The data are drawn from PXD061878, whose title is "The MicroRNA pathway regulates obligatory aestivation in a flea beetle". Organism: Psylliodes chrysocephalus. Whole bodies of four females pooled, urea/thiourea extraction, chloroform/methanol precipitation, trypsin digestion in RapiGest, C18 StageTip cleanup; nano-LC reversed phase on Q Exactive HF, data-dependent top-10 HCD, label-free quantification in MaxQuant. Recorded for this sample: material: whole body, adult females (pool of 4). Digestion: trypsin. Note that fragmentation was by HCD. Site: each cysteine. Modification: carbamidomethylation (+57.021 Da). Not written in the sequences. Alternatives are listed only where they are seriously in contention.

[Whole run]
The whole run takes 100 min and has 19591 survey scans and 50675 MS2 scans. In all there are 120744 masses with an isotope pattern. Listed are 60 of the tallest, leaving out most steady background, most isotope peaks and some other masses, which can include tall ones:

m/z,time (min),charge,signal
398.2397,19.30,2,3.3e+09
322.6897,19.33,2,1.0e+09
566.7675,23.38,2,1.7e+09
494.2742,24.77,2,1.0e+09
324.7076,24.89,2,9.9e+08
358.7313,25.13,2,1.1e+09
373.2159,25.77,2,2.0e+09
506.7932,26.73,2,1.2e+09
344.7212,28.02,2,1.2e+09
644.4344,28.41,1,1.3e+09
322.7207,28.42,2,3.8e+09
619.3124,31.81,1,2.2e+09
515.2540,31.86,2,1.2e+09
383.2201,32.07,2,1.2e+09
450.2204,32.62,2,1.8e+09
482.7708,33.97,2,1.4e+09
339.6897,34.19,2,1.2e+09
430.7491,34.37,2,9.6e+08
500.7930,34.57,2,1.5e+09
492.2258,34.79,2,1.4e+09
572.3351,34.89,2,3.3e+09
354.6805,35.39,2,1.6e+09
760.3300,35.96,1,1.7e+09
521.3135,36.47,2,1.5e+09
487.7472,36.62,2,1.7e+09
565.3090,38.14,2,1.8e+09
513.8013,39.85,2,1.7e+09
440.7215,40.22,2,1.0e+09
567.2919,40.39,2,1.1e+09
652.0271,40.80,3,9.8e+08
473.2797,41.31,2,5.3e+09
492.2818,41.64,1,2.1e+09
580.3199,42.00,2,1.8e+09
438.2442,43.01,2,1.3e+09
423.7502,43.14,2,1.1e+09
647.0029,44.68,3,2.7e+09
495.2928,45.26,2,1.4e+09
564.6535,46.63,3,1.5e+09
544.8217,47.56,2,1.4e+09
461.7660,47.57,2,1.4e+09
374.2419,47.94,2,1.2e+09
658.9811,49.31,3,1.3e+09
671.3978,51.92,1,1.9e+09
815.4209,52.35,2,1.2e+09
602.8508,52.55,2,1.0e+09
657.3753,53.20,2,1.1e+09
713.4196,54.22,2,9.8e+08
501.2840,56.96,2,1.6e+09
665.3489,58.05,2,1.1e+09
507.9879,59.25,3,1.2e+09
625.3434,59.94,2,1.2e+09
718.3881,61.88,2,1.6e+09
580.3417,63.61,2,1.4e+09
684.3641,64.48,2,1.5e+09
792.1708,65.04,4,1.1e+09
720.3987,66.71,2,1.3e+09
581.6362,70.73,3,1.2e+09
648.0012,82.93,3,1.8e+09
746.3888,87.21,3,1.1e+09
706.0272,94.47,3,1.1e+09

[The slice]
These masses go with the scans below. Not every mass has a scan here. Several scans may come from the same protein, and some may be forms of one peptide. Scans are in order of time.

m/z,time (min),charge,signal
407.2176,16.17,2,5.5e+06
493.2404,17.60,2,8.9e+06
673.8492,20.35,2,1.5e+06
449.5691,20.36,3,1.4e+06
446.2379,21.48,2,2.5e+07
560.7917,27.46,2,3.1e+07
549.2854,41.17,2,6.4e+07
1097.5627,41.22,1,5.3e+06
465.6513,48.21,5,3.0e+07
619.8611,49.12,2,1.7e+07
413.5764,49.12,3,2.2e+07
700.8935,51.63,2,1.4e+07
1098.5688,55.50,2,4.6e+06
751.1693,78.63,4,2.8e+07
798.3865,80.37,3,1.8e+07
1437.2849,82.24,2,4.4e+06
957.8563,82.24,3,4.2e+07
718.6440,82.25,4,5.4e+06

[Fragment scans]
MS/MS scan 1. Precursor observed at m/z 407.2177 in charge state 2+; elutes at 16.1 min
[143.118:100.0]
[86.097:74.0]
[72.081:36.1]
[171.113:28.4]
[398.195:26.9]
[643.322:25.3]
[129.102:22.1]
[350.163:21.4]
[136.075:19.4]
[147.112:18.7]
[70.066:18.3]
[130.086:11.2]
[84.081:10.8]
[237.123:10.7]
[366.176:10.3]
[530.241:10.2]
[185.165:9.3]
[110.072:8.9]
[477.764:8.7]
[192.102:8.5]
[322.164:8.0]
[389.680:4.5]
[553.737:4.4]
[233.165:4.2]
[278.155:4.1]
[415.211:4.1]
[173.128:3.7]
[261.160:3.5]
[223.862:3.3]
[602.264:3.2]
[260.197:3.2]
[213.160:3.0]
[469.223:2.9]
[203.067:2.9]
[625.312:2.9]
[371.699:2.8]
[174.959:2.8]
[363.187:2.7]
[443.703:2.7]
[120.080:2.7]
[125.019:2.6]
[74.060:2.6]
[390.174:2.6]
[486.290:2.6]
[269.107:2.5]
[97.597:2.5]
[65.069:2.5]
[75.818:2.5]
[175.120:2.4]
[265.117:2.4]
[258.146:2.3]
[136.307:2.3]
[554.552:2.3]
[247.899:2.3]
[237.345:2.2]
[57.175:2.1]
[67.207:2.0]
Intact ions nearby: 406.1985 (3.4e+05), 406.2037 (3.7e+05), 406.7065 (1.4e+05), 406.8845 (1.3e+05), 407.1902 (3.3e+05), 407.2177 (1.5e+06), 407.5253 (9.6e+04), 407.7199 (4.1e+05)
Peptide call: AVLDHMK 99%
Peak labels: immonium V at 72.08, immonium K-NH3 at 84.08, immonium L/I at 86.10, immonium H at 110.07, y1-H2O at 129.10, y1-NH3 at 130.09, a2 at 143.12, y1 at 147.11, b2 at 171.11, internal VL-CO at 185.17, internal VL at 213.16, internal HM at 269.11, y2 at 278.16, y5++ at 322.16, y6-NH3++ at 363.19, internal LDH at 366.18, y6++ at 371.70, y3 at 415.21, y4 at 530.24, y5-H2O at 625.31, y5 at 643.32

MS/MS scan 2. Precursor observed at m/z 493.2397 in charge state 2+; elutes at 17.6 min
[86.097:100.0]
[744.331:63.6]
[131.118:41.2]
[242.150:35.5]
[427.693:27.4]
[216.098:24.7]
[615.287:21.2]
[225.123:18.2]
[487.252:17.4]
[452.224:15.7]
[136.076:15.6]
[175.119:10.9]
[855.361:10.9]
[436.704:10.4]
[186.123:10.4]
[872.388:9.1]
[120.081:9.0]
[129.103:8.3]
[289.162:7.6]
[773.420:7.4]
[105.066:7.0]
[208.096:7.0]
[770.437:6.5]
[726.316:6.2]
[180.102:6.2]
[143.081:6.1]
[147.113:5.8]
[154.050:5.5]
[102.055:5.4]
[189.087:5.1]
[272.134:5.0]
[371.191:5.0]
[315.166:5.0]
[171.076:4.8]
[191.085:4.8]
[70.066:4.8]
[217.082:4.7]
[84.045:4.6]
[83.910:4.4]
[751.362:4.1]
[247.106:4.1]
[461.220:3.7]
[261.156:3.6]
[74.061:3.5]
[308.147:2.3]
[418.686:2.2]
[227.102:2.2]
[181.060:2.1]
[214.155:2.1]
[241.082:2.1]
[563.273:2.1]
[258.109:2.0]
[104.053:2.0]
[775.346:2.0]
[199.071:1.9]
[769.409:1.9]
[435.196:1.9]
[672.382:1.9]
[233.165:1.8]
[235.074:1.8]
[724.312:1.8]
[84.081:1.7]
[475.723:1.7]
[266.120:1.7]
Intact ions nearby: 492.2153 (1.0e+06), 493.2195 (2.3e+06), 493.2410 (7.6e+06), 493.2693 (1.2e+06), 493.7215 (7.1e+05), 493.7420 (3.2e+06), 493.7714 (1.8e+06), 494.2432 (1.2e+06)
Peptide call: LQEYYNR 99%
Peak labels: immonium E-H2O at 84.05, immonium L/I at 86.10, immonium E at 102.06, immonium Y at 136.08, y1 at 175.12, a2 at 214.16, b2-NH3 at 225.12, b2 at 242.15, internal QE at 258.11, y2-NH3 at 272.13, y2 at 289.16, y4++ at 308.15, b3 at 371.19, y6-H2O++ at 427.69, y3-NH3 at 435.20, y3 at 452.22, y4 at 615.29, y5-H2O at 726.32, y5 at 744.33, y6-NH3 at 855.36, y6 at 872.39

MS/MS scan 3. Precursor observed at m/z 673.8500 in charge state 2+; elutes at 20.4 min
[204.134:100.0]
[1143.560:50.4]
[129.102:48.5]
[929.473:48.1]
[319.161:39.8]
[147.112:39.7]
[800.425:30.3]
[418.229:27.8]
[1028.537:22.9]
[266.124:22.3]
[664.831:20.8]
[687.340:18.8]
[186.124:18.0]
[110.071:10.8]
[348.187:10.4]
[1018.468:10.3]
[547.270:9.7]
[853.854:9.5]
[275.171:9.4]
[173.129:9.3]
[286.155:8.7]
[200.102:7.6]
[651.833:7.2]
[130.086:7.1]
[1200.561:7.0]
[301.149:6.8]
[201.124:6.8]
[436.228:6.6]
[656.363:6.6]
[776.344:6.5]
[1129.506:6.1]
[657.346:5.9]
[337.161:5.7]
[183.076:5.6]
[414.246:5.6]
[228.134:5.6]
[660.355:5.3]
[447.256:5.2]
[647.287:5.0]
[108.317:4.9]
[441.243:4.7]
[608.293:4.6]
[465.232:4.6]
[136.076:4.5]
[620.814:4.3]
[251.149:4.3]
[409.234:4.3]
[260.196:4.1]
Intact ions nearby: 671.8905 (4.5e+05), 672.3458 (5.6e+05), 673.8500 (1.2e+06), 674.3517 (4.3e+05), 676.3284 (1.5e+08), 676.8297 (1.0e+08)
Peptide call: TRDNSIIEVDGK 98%
Peak labels: y1-H2O at 129.10, y1-NH3 at 130.09, y1 at 147.11, internal SI-CO at 173.13, y2-H2O at 186.12, internal SI at 201.12, y2 at 204.13, y3-H2O at 301.15, y3 at 319.16, y4 at 418.23, b8++ at 465.23, y5 at 547.27, y6 at 660.36, b6 at 687.34, b7 at 800.43, b8 at 929.47, b9 at 1028.54, b10 at 1143.56

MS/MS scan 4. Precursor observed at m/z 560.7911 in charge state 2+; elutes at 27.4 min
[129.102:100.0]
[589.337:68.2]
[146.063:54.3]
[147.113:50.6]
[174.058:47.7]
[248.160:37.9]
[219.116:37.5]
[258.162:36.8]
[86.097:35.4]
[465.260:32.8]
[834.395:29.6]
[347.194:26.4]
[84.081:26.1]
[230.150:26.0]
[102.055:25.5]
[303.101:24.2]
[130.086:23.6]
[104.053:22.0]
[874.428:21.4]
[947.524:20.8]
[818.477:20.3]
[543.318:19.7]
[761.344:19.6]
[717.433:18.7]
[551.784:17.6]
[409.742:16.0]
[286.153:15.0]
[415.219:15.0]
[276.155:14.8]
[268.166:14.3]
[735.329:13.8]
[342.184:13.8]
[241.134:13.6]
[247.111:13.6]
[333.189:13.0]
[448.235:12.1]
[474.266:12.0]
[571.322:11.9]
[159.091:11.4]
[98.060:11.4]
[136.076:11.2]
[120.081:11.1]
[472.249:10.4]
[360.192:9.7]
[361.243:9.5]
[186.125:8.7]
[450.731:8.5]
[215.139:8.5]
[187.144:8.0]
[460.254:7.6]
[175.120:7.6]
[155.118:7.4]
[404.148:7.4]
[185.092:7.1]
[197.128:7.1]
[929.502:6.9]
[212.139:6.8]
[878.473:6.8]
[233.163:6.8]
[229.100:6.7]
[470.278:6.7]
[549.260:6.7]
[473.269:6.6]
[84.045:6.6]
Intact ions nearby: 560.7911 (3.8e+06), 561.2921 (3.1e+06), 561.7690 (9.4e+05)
Peptide call: [+42.0106]-METKPMLTK 99%
Peak labels: immonium E-H2O at 84.05, immonium K-NH3 at 84.08, immonium L/I at 86.10, immonium E at 102.06, immonium M at 104.05, y1-H2O at 129.10, y1-NH3 at 130.09, a1 at 146.06, y1 at 147.11, b1 at 174.06, internal LT-CO at 187.14, internal LT-H2O at 197.13, internal LT at 215.14, internal PM at 229.10, y2-H2O at 230.15, y2 at 248.16, b2 at 303.10, internal PML at 342.18, y3 at 361.24, b3 at 404.15, y7++ at 409.74, y8-H2O++ at 465.26, internal KPML at 470.28, y8++ at 474.27, precursor-H2O++ at 551.78, y5-H2O at 571.32, y5 at 589.34, y6 at 717.43, y7 at 818.48, y8-H2O at 929.50, y8 at 947.52

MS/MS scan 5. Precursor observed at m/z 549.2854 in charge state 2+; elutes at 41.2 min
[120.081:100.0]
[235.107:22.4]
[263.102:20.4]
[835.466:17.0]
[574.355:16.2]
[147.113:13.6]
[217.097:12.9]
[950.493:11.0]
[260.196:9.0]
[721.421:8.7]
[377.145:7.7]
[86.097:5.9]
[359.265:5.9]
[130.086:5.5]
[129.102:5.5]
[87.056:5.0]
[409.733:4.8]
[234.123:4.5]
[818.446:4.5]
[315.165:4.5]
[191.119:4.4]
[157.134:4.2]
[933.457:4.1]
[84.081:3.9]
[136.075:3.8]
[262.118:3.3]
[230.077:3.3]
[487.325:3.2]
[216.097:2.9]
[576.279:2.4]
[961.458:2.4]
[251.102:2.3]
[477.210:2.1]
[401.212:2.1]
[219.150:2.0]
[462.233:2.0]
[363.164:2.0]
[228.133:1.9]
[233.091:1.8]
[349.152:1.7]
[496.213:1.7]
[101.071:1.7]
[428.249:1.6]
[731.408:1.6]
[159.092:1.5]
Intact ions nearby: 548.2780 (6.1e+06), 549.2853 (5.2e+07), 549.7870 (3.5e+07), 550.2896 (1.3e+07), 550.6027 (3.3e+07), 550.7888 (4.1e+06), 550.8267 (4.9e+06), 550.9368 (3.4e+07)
Peptide call: FDNFSQVLK 99%
Peak labels: immonium K-NH3 at 84.08, immonium L/I at 86.10, immonium N at 87.06, immonium Q at 101.07, immonium F at 120.08, y1-H2O at 129.10, y1-NH3 at 130.09, y1 at 147.11, internal SQ at 216.10, internal QV at 228.13, internal DN at 230.08, internal NF-CO at 234.12, a2 at 235.11, y2 at 260.20, internal NF at 262.12, b2 at 263.10, internal SQV at 315.17, a3 at 349.15, y3 at 359.27, internal FSQ at 363.16, b3 at 377.15, internal SQVL at 428.25, internal FSQV at 462.23, internal NFSQ at 477.21, y4 at 487.33, y5 at 574.36, y6 at 721.42, y7-NH3 at 818.45, y7 at 835.47, y8 at 950.49

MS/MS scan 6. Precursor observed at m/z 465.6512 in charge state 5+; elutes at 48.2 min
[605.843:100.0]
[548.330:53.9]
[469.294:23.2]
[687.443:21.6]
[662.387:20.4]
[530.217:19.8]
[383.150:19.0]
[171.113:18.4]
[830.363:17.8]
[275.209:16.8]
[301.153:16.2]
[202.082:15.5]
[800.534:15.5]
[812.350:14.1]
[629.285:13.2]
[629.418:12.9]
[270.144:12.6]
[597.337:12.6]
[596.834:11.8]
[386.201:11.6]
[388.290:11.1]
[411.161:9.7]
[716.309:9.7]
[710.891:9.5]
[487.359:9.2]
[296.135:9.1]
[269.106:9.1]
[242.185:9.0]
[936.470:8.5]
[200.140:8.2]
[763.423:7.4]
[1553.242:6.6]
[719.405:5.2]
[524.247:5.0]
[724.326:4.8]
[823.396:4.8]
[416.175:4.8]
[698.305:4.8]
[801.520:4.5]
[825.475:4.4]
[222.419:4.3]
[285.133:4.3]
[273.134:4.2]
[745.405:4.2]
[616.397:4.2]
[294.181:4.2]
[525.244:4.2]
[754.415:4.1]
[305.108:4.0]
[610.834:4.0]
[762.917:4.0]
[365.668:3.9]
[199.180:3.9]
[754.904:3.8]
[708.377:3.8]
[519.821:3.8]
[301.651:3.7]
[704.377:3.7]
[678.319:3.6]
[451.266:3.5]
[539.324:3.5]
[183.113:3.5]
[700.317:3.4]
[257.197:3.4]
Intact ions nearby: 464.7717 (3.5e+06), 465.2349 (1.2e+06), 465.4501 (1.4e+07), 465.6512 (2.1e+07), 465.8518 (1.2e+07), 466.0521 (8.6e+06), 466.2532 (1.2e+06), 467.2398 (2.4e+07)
Peptide call: GLNMHFVSNIDGTHLAEVLKK as its M+1 isotope 99%
Peak labels: b2 at 171.11, internal SN at 202.08, internal LK at 242.19, y2-H2O at 257.20, internal MH at 269.11, y2 at 275.21, internal HF at 285.13, internal GTH at 296.14, internal VSN at 301.15, internal NMH at 383.15, y3 at 388.29, internal DGTH at 411.16, internal MHF at 416.18, y8++ at 469.29, y4 at 487.36, y9++ at 519.82, internal NMHF at 530.22, y10-H2O++ at 539.32, y10++ at 548.33, y11-H2O++ at 596.83, y11-NH3++ at 597.34, y11++ at 605.84, y5 at 616.40, y12++ at 662.39, y6 at 687.44, b6 at 700.32, y13-NH3++ at 710.89, y13++ at 719.41, y14-NH3++ at 754.42, y14++ at 762.92, y14++ M+1 at 763.42, y7 at 800.53

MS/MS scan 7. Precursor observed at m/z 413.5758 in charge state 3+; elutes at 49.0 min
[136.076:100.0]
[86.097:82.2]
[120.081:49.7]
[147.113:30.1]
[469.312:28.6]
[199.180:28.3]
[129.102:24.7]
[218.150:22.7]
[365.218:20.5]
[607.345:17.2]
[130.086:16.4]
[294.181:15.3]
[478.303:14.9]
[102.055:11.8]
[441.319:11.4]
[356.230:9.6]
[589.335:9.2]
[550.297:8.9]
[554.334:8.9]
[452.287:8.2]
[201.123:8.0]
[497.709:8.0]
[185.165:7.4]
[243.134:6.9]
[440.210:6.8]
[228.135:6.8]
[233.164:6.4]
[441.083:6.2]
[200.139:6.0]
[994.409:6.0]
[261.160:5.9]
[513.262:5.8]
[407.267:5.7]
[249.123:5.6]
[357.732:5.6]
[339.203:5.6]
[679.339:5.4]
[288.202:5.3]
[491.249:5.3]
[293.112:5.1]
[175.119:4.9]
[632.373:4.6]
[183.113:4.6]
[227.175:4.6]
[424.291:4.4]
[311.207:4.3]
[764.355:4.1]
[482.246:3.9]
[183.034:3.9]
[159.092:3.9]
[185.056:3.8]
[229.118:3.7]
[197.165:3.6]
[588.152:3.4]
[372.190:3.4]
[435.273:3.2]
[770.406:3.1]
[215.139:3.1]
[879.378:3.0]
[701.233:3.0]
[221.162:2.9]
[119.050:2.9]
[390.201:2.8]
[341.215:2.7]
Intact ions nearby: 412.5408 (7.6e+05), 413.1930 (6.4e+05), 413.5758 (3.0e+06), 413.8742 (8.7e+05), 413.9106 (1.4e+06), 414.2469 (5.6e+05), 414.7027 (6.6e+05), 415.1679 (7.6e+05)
Peptide call: KLNIYELFAK 99%
Peak labels: immonium L/I at 86.10, immonium E at 102.06, immonium F at 120.08, y1-H2O at 129.10, y1-NH3 at 130.09, immonium Y at 136.08, y1 at 147.11, y3++ at 183.11, y2-H2O at 200.14, y2-NH3 at 201.12, internal EL-CO at 215.14, y2 at 218.15, internal LN at 228.14, internal LF-CO at 233.16, internal EL at 243.13, internal LF at 261.16, internal YE at 293.11, b3-NH3 at 339.20, internal LNI at 341.22, b3 at 356.23, y3 at 365.22, internal ELF-H2O at 372.19, internal ELF at 390.20, a4 at 441.32, b4-NH3 at 452.29, b4 at 469.31, y4 at 478.30, y5-H2O at 589.34, y5 at 607.35, b5 at 632.37, y6 at 770.41

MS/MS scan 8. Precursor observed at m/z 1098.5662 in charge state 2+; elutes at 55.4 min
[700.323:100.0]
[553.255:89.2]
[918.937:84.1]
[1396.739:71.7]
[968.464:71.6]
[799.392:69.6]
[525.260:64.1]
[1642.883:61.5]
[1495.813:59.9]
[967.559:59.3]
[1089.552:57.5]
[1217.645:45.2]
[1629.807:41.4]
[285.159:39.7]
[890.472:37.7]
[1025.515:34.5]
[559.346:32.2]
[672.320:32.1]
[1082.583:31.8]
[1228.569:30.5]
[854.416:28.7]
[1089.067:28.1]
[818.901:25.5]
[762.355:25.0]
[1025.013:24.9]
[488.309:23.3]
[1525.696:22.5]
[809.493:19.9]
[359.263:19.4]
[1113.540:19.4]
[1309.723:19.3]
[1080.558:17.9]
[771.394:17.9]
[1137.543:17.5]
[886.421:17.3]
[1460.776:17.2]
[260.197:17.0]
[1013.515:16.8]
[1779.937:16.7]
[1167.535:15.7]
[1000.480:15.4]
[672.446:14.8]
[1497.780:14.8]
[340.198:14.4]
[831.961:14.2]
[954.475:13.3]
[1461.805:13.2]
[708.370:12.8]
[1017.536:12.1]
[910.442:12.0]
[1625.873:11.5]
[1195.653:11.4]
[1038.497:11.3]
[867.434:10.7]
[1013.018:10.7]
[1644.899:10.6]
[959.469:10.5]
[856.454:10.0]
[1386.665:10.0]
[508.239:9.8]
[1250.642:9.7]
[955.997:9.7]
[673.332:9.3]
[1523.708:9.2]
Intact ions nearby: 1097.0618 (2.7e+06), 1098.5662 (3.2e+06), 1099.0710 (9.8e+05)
Peptide call: GLNMHFVSNIDGTHLAEVLK as its M+1 isotope 99%
Peak labels: y2 at 260.20, b3 at 285.16, y3 at 359.26, y4 at 488.31, a5 at 525.26, b5 at 553.26, y5 at 559.35, b6 at 700.32, b14++ at 762.36, a7 at 771.39, b7 at 799.39, y7 at 809.49, b15++ at 818.90, b16++ at 854.42, b8 at 886.42, y16++ at 890.47, b17++ at 918.94, y17++ at 956.00, b18-H2O++ at 959.47, y9 at 967.56, b18++ at 968.46, b9 at 1000.48, y18++ at 1013.02, y18++ M+1 at 1013.52, b19++ at 1025.01, b19++ M+1 at 1025.52, y10 at 1082.58, precursor-H2O++ at 1089.07, precursor-NH3++ at 1089.55, b10 at 1113.54, y11 at 1195.65, b11 at 1228.57, y12 at 1309.72, b13 at 1386.67, y13 at 1396.74, y14 at 1495.81, b14 at 1523.71, y15-NH3 at 1625.87, y15 at 1642.88, y16 at 1779.94

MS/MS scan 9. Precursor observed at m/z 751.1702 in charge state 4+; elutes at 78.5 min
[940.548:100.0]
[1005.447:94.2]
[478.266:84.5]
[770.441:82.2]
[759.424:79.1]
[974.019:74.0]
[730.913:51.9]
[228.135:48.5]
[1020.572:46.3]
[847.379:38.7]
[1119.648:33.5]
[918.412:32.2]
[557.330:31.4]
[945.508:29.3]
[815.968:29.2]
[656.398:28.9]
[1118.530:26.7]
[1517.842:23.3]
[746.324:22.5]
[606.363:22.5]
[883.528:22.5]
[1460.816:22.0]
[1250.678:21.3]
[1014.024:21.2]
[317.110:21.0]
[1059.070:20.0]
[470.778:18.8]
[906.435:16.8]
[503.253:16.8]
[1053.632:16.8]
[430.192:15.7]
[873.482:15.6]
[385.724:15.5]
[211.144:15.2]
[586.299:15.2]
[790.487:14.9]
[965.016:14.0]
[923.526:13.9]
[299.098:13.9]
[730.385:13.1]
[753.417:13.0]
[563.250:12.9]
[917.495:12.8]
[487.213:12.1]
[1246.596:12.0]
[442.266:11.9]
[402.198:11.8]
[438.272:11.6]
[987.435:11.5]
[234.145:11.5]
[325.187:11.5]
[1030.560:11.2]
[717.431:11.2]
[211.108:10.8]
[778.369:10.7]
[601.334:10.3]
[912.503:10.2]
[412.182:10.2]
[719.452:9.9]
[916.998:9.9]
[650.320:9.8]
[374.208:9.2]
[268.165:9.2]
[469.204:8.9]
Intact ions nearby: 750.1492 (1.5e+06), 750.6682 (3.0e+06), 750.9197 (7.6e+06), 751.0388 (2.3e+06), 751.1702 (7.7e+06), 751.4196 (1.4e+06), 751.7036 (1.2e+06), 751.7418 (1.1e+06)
Peptide call: KITDVVNIGIGGSDLGPLMVTEALKPFSK as its M+2 isotope 99%
Peak labels: internal PL at 211.14, internal NI at 228.14, y2 at 234.15, internal LGP at 268.17, internal GGSD at 317.11, b7++ at 385.72, b8++ at 442.27, b9++ at 470.78, y4 at 478.27, b5 at 557.33, y5 at 606.36, b6 at 656.40, y6 at 719.45, y13++ at 730.91, b7-NH3 at 753.42, y14++ at 759.42, b7 at 770.44, y7 at 790.49, y15++ at 815.97, y16++ at 873.48, b8 at 883.53, y17++ at 917.00, y17++ M+1 at 917.50, b9-NH3 at 923.53, b9 at 940.55, y18++ at 945.51, y19-H2O++ at 965.02, y19++ at 974.02, y9 at 1020.57, y20++ at 1030.56, b10 at 1053.63, y21++ at 1059.07, y10 at 1119.65, y11 at 1250.68, y13 at 1460.82, y14 at 1517.84

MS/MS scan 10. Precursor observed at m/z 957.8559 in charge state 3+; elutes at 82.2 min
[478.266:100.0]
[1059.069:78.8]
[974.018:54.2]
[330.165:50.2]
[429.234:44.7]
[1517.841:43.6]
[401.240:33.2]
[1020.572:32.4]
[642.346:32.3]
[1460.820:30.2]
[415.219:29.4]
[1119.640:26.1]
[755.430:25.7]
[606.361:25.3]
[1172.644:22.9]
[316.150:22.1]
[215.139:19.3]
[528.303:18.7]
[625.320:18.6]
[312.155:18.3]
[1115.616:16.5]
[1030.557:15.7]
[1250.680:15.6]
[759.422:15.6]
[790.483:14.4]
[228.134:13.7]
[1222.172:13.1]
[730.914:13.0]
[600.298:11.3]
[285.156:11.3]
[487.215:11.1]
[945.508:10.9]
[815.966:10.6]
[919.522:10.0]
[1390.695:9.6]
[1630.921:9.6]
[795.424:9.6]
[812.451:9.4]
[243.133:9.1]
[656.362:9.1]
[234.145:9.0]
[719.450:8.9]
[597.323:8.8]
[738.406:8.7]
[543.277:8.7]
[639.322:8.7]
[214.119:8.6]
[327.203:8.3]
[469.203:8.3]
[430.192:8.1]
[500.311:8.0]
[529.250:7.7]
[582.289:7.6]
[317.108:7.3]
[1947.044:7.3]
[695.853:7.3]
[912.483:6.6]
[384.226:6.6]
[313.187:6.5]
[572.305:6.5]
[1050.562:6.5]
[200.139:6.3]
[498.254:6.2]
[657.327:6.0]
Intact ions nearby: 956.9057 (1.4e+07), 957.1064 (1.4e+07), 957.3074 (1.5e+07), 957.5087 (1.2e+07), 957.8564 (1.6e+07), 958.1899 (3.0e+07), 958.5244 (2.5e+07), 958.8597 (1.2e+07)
Peptide call: ITDVVNIGIGGSDLGPLMVTEALKPFSK 99%
Peak labels: internal NI-CO at 200.14, internal VN at 214.12, b2 at 215.14, internal NI at 228.13, y2 at 234.15, internal NIG at 285.16, b3-H2O at 312.16, internal VVN at 313.19, internal TDV at 316.15, internal GGSD at 317.11, internal VNI at 327.20, b3 at 330.17, internal VNIG at 384.23, a4 at 401.24, internal TDVV at 415.22, b4 at 429.23, y4 at 478.27, a5 at 500.31, b5 at 528.30, y5 at 606.36, b6-NH3 at 625.32, b6 at 642.35, y6 at 719.45, y13++ at 730.91, b7-NH3 at 738.41, b7 at 755.43, y14++ at 759.42, y7 at 790.48, b8-NH3 at 795.42, b8 at 812.45, y15++ at 815.97, y8 at 919.52, y18++ at 945.51, y19++ at 974.02, y9 at 1020.57, y20++ at 1030.56, y21-NH3++ at 1050.56, y21++ at 1059.07, y22++ at 1115.62, y10 at 1119.64, y23++ at 1172.64, y24++ at 1222.17, y11 at 1250.68, y13 at 1460.82, y14 at 1517.84, y15 at 1630.92

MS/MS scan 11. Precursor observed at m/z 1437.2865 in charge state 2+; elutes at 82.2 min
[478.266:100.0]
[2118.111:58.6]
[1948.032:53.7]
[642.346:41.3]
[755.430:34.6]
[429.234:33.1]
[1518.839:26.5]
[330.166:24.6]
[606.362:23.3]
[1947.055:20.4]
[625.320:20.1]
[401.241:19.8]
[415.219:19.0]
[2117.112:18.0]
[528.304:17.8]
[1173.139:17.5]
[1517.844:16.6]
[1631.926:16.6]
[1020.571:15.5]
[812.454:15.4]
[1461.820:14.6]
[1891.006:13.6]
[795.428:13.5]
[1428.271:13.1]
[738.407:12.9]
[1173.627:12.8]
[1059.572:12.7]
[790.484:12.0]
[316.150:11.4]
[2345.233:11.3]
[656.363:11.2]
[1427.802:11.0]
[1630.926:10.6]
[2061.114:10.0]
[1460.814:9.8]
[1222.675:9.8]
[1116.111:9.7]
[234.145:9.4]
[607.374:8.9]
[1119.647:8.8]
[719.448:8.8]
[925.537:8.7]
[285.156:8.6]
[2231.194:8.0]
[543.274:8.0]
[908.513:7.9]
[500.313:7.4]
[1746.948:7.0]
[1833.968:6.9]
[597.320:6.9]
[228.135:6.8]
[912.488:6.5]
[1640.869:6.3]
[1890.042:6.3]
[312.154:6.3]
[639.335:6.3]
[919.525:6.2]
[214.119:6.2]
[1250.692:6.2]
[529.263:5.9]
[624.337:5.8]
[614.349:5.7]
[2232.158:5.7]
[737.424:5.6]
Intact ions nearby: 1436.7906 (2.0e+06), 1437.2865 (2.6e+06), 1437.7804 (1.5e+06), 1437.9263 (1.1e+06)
Peptide call: ITDVVNIGIGGSDLGPLMVTEALKPFSK as its M+2 isotope 99%
Peak labels: internal VN at 214.12, internal NI at 228.14, y2 at 234.15, internal NIG at 285.16, b3-H2O at 312.15, internal TDV at 316.15, b3 at 330.17, a4 at 401.24, internal TDVV at 415.22, b4 at 429.23, y4 at 478.27, b5 at 528.30, y5 at 606.36, a6 at 614.35, b6-H2O at 624.34, b6-NH3 at 625.32, b6 at 642.35, y6 at 719.45, b7-H2O at 737.42, b7-NH3 at 738.41, b7 at 755.43, y7 at 790.48, b8-NH3 at 795.43, b8 at 812.45, b9-NH3 at 908.51, y8 at 919.53, b9 at 925.54, y9 at 1020.57, y10 at 1119.65, y11 at 1250.69, y13 at 1460.81, y13 M+1 at 1461.82, y14 at 1517.84, y14 M+1 at 1518.84, y15 at 1630.93, y15 M+1 at 1631.93, b19-H2O at 1833.97

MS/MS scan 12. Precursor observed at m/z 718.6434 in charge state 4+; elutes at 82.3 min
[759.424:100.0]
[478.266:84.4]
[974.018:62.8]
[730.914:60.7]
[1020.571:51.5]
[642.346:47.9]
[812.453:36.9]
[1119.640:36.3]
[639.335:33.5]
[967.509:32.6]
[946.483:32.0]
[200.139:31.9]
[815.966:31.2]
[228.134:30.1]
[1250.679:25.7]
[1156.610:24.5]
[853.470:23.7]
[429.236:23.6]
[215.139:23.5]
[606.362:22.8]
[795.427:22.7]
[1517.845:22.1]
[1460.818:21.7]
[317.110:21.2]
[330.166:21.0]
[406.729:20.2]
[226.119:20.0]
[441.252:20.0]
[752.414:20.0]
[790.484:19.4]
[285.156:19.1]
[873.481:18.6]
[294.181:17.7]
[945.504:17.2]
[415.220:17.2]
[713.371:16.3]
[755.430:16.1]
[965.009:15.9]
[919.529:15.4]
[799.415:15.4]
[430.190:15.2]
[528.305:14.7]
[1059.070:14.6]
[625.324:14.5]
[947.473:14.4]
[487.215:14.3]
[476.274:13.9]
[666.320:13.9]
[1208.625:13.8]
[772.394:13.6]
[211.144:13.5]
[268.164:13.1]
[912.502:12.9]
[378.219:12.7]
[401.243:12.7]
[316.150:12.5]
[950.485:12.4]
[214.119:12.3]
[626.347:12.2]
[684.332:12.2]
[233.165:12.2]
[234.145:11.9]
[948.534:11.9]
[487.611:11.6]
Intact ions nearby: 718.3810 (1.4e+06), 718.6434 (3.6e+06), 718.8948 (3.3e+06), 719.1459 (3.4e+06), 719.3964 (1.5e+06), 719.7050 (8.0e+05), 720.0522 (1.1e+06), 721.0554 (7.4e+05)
Same neutral mass as scan 10, at another charge and at about the same time. The peaks in common include that scan's y13, y13++, y14, y14++, y15++, y18++, y19++ and y21++.
Peptide call: ITDVVNIGIGGSDLGPLMVTEALKPFSK 99%
Peak labels: internal NI-CO at 200.14, internal PL at 211.14, internal VN at 214.12, b2 at 215.14, internal NI at 228.13, y2 at 234.15, internal LGP at 268.16, internal NIG at 285.16, internal TDV at 316.15, internal GGSD at 317.11, b3 at 330.17, internal TDVV at 415.22, b4 at 429.24, internal PLMV at 441.25, y4 at 478.27, y13+++ at 487.61, b5 at 528.31, y5 at 606.36, b6-NH3 at 625.32, b6 at 642.35, y13++ at 730.91, b7 at 755.43, y14++ at 759.42, y7 at 790.48, b8-NH3 at 795.43, b8 at 812.45, y15++ at 815.97, y16++ at 873.48, y8 at 919.53, y18++ at 945.50, y19-H2O++ at 965.01, y19++ at 974.02, y9 at 1020.57, y21++ at 1059.07, y10 at 1119.64, y11 at 1250.68, y13 at 1460.82, y14 at 1517.85

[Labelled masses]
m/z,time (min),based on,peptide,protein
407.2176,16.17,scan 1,AVLDHMK,Glucose-6-phosphate isomerase (A0A9P0CXS1)
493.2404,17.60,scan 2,LQEYYNR,Glucose-6-phosphate isomerase (A0A9P0CXS1)
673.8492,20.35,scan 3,TRDNSIIEVDGK,Glucose-6-phosphate isomerase (A0A9P0CXS1)
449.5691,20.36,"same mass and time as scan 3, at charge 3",TRDNSIIEVDGK,Glucose-6-phosphate isomerase (A0A9P0CXS1)
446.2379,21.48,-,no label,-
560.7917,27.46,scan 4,[+42.0106]-METKPMLTK,Glucose-6-phosphate isomerase (A0A9P0CXS1)
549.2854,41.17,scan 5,FDNFSQVLK,Glucose-6-phosphate isomerase (A0A9P0CXS1)
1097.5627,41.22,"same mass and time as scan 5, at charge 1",FDNFSQVLK,Glucose-6-phosphate isomerase (A0A9P0CXS1)
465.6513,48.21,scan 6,GLNMHFVSNIDGTHLAEVLKK as its M+1 isotope,Glucose-6-phosphate isomerase (A0A9P0CXS1)
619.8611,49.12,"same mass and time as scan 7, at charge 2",KLNIYELFAK,Glucose-6-phosphate isomerase (A0A9P0CXS1)
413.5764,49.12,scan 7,KLNIYELFAK,Glucose-6-phosphate isomerase (A0A9P0CXS1)
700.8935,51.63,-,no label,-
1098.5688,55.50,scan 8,GLNMHFVSNIDGTHLAEVLK as its M+1 isotope,Glucose-6-phosphate isomerase (A0A9P0CXS1)
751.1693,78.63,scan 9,KITDVVNIGIGGSDLGPLMVTEALKPFSK as its M+2 isotope,Glucose-6-phosphate isomerase (A0A9P0CXS1)
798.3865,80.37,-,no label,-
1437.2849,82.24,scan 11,ITDVVNIGIGGSDLGPLMVTEALKPFSK as its M+2 isotope,Glucose-6-phosphate isomerase (A0A9P0CXS1)
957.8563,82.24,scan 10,ITDVVNIGIGGSDLGPLMVTEALKPFSK,Glucose-6-phosphate isomerase (A0A9P0CXS1)
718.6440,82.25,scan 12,ITDVVNIGIGGSDLGPLMVTEALKPFSK,Glucose-6-phosphate isomerase (A0A9P0CXS1)

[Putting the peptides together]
- Scans 1, 2, 3, 4, 5, 6, 7, 8, 9, 10, 11 and 12: 10 peptides of Glucose-6-phosphate isomerase (PSYICH_LOCUS11552, A0A9P0CXS1). These scans cover residues 1-9, 16-22, 26-35, 40-48, 109-120, 128-134 and 152-201 of its 571 residues.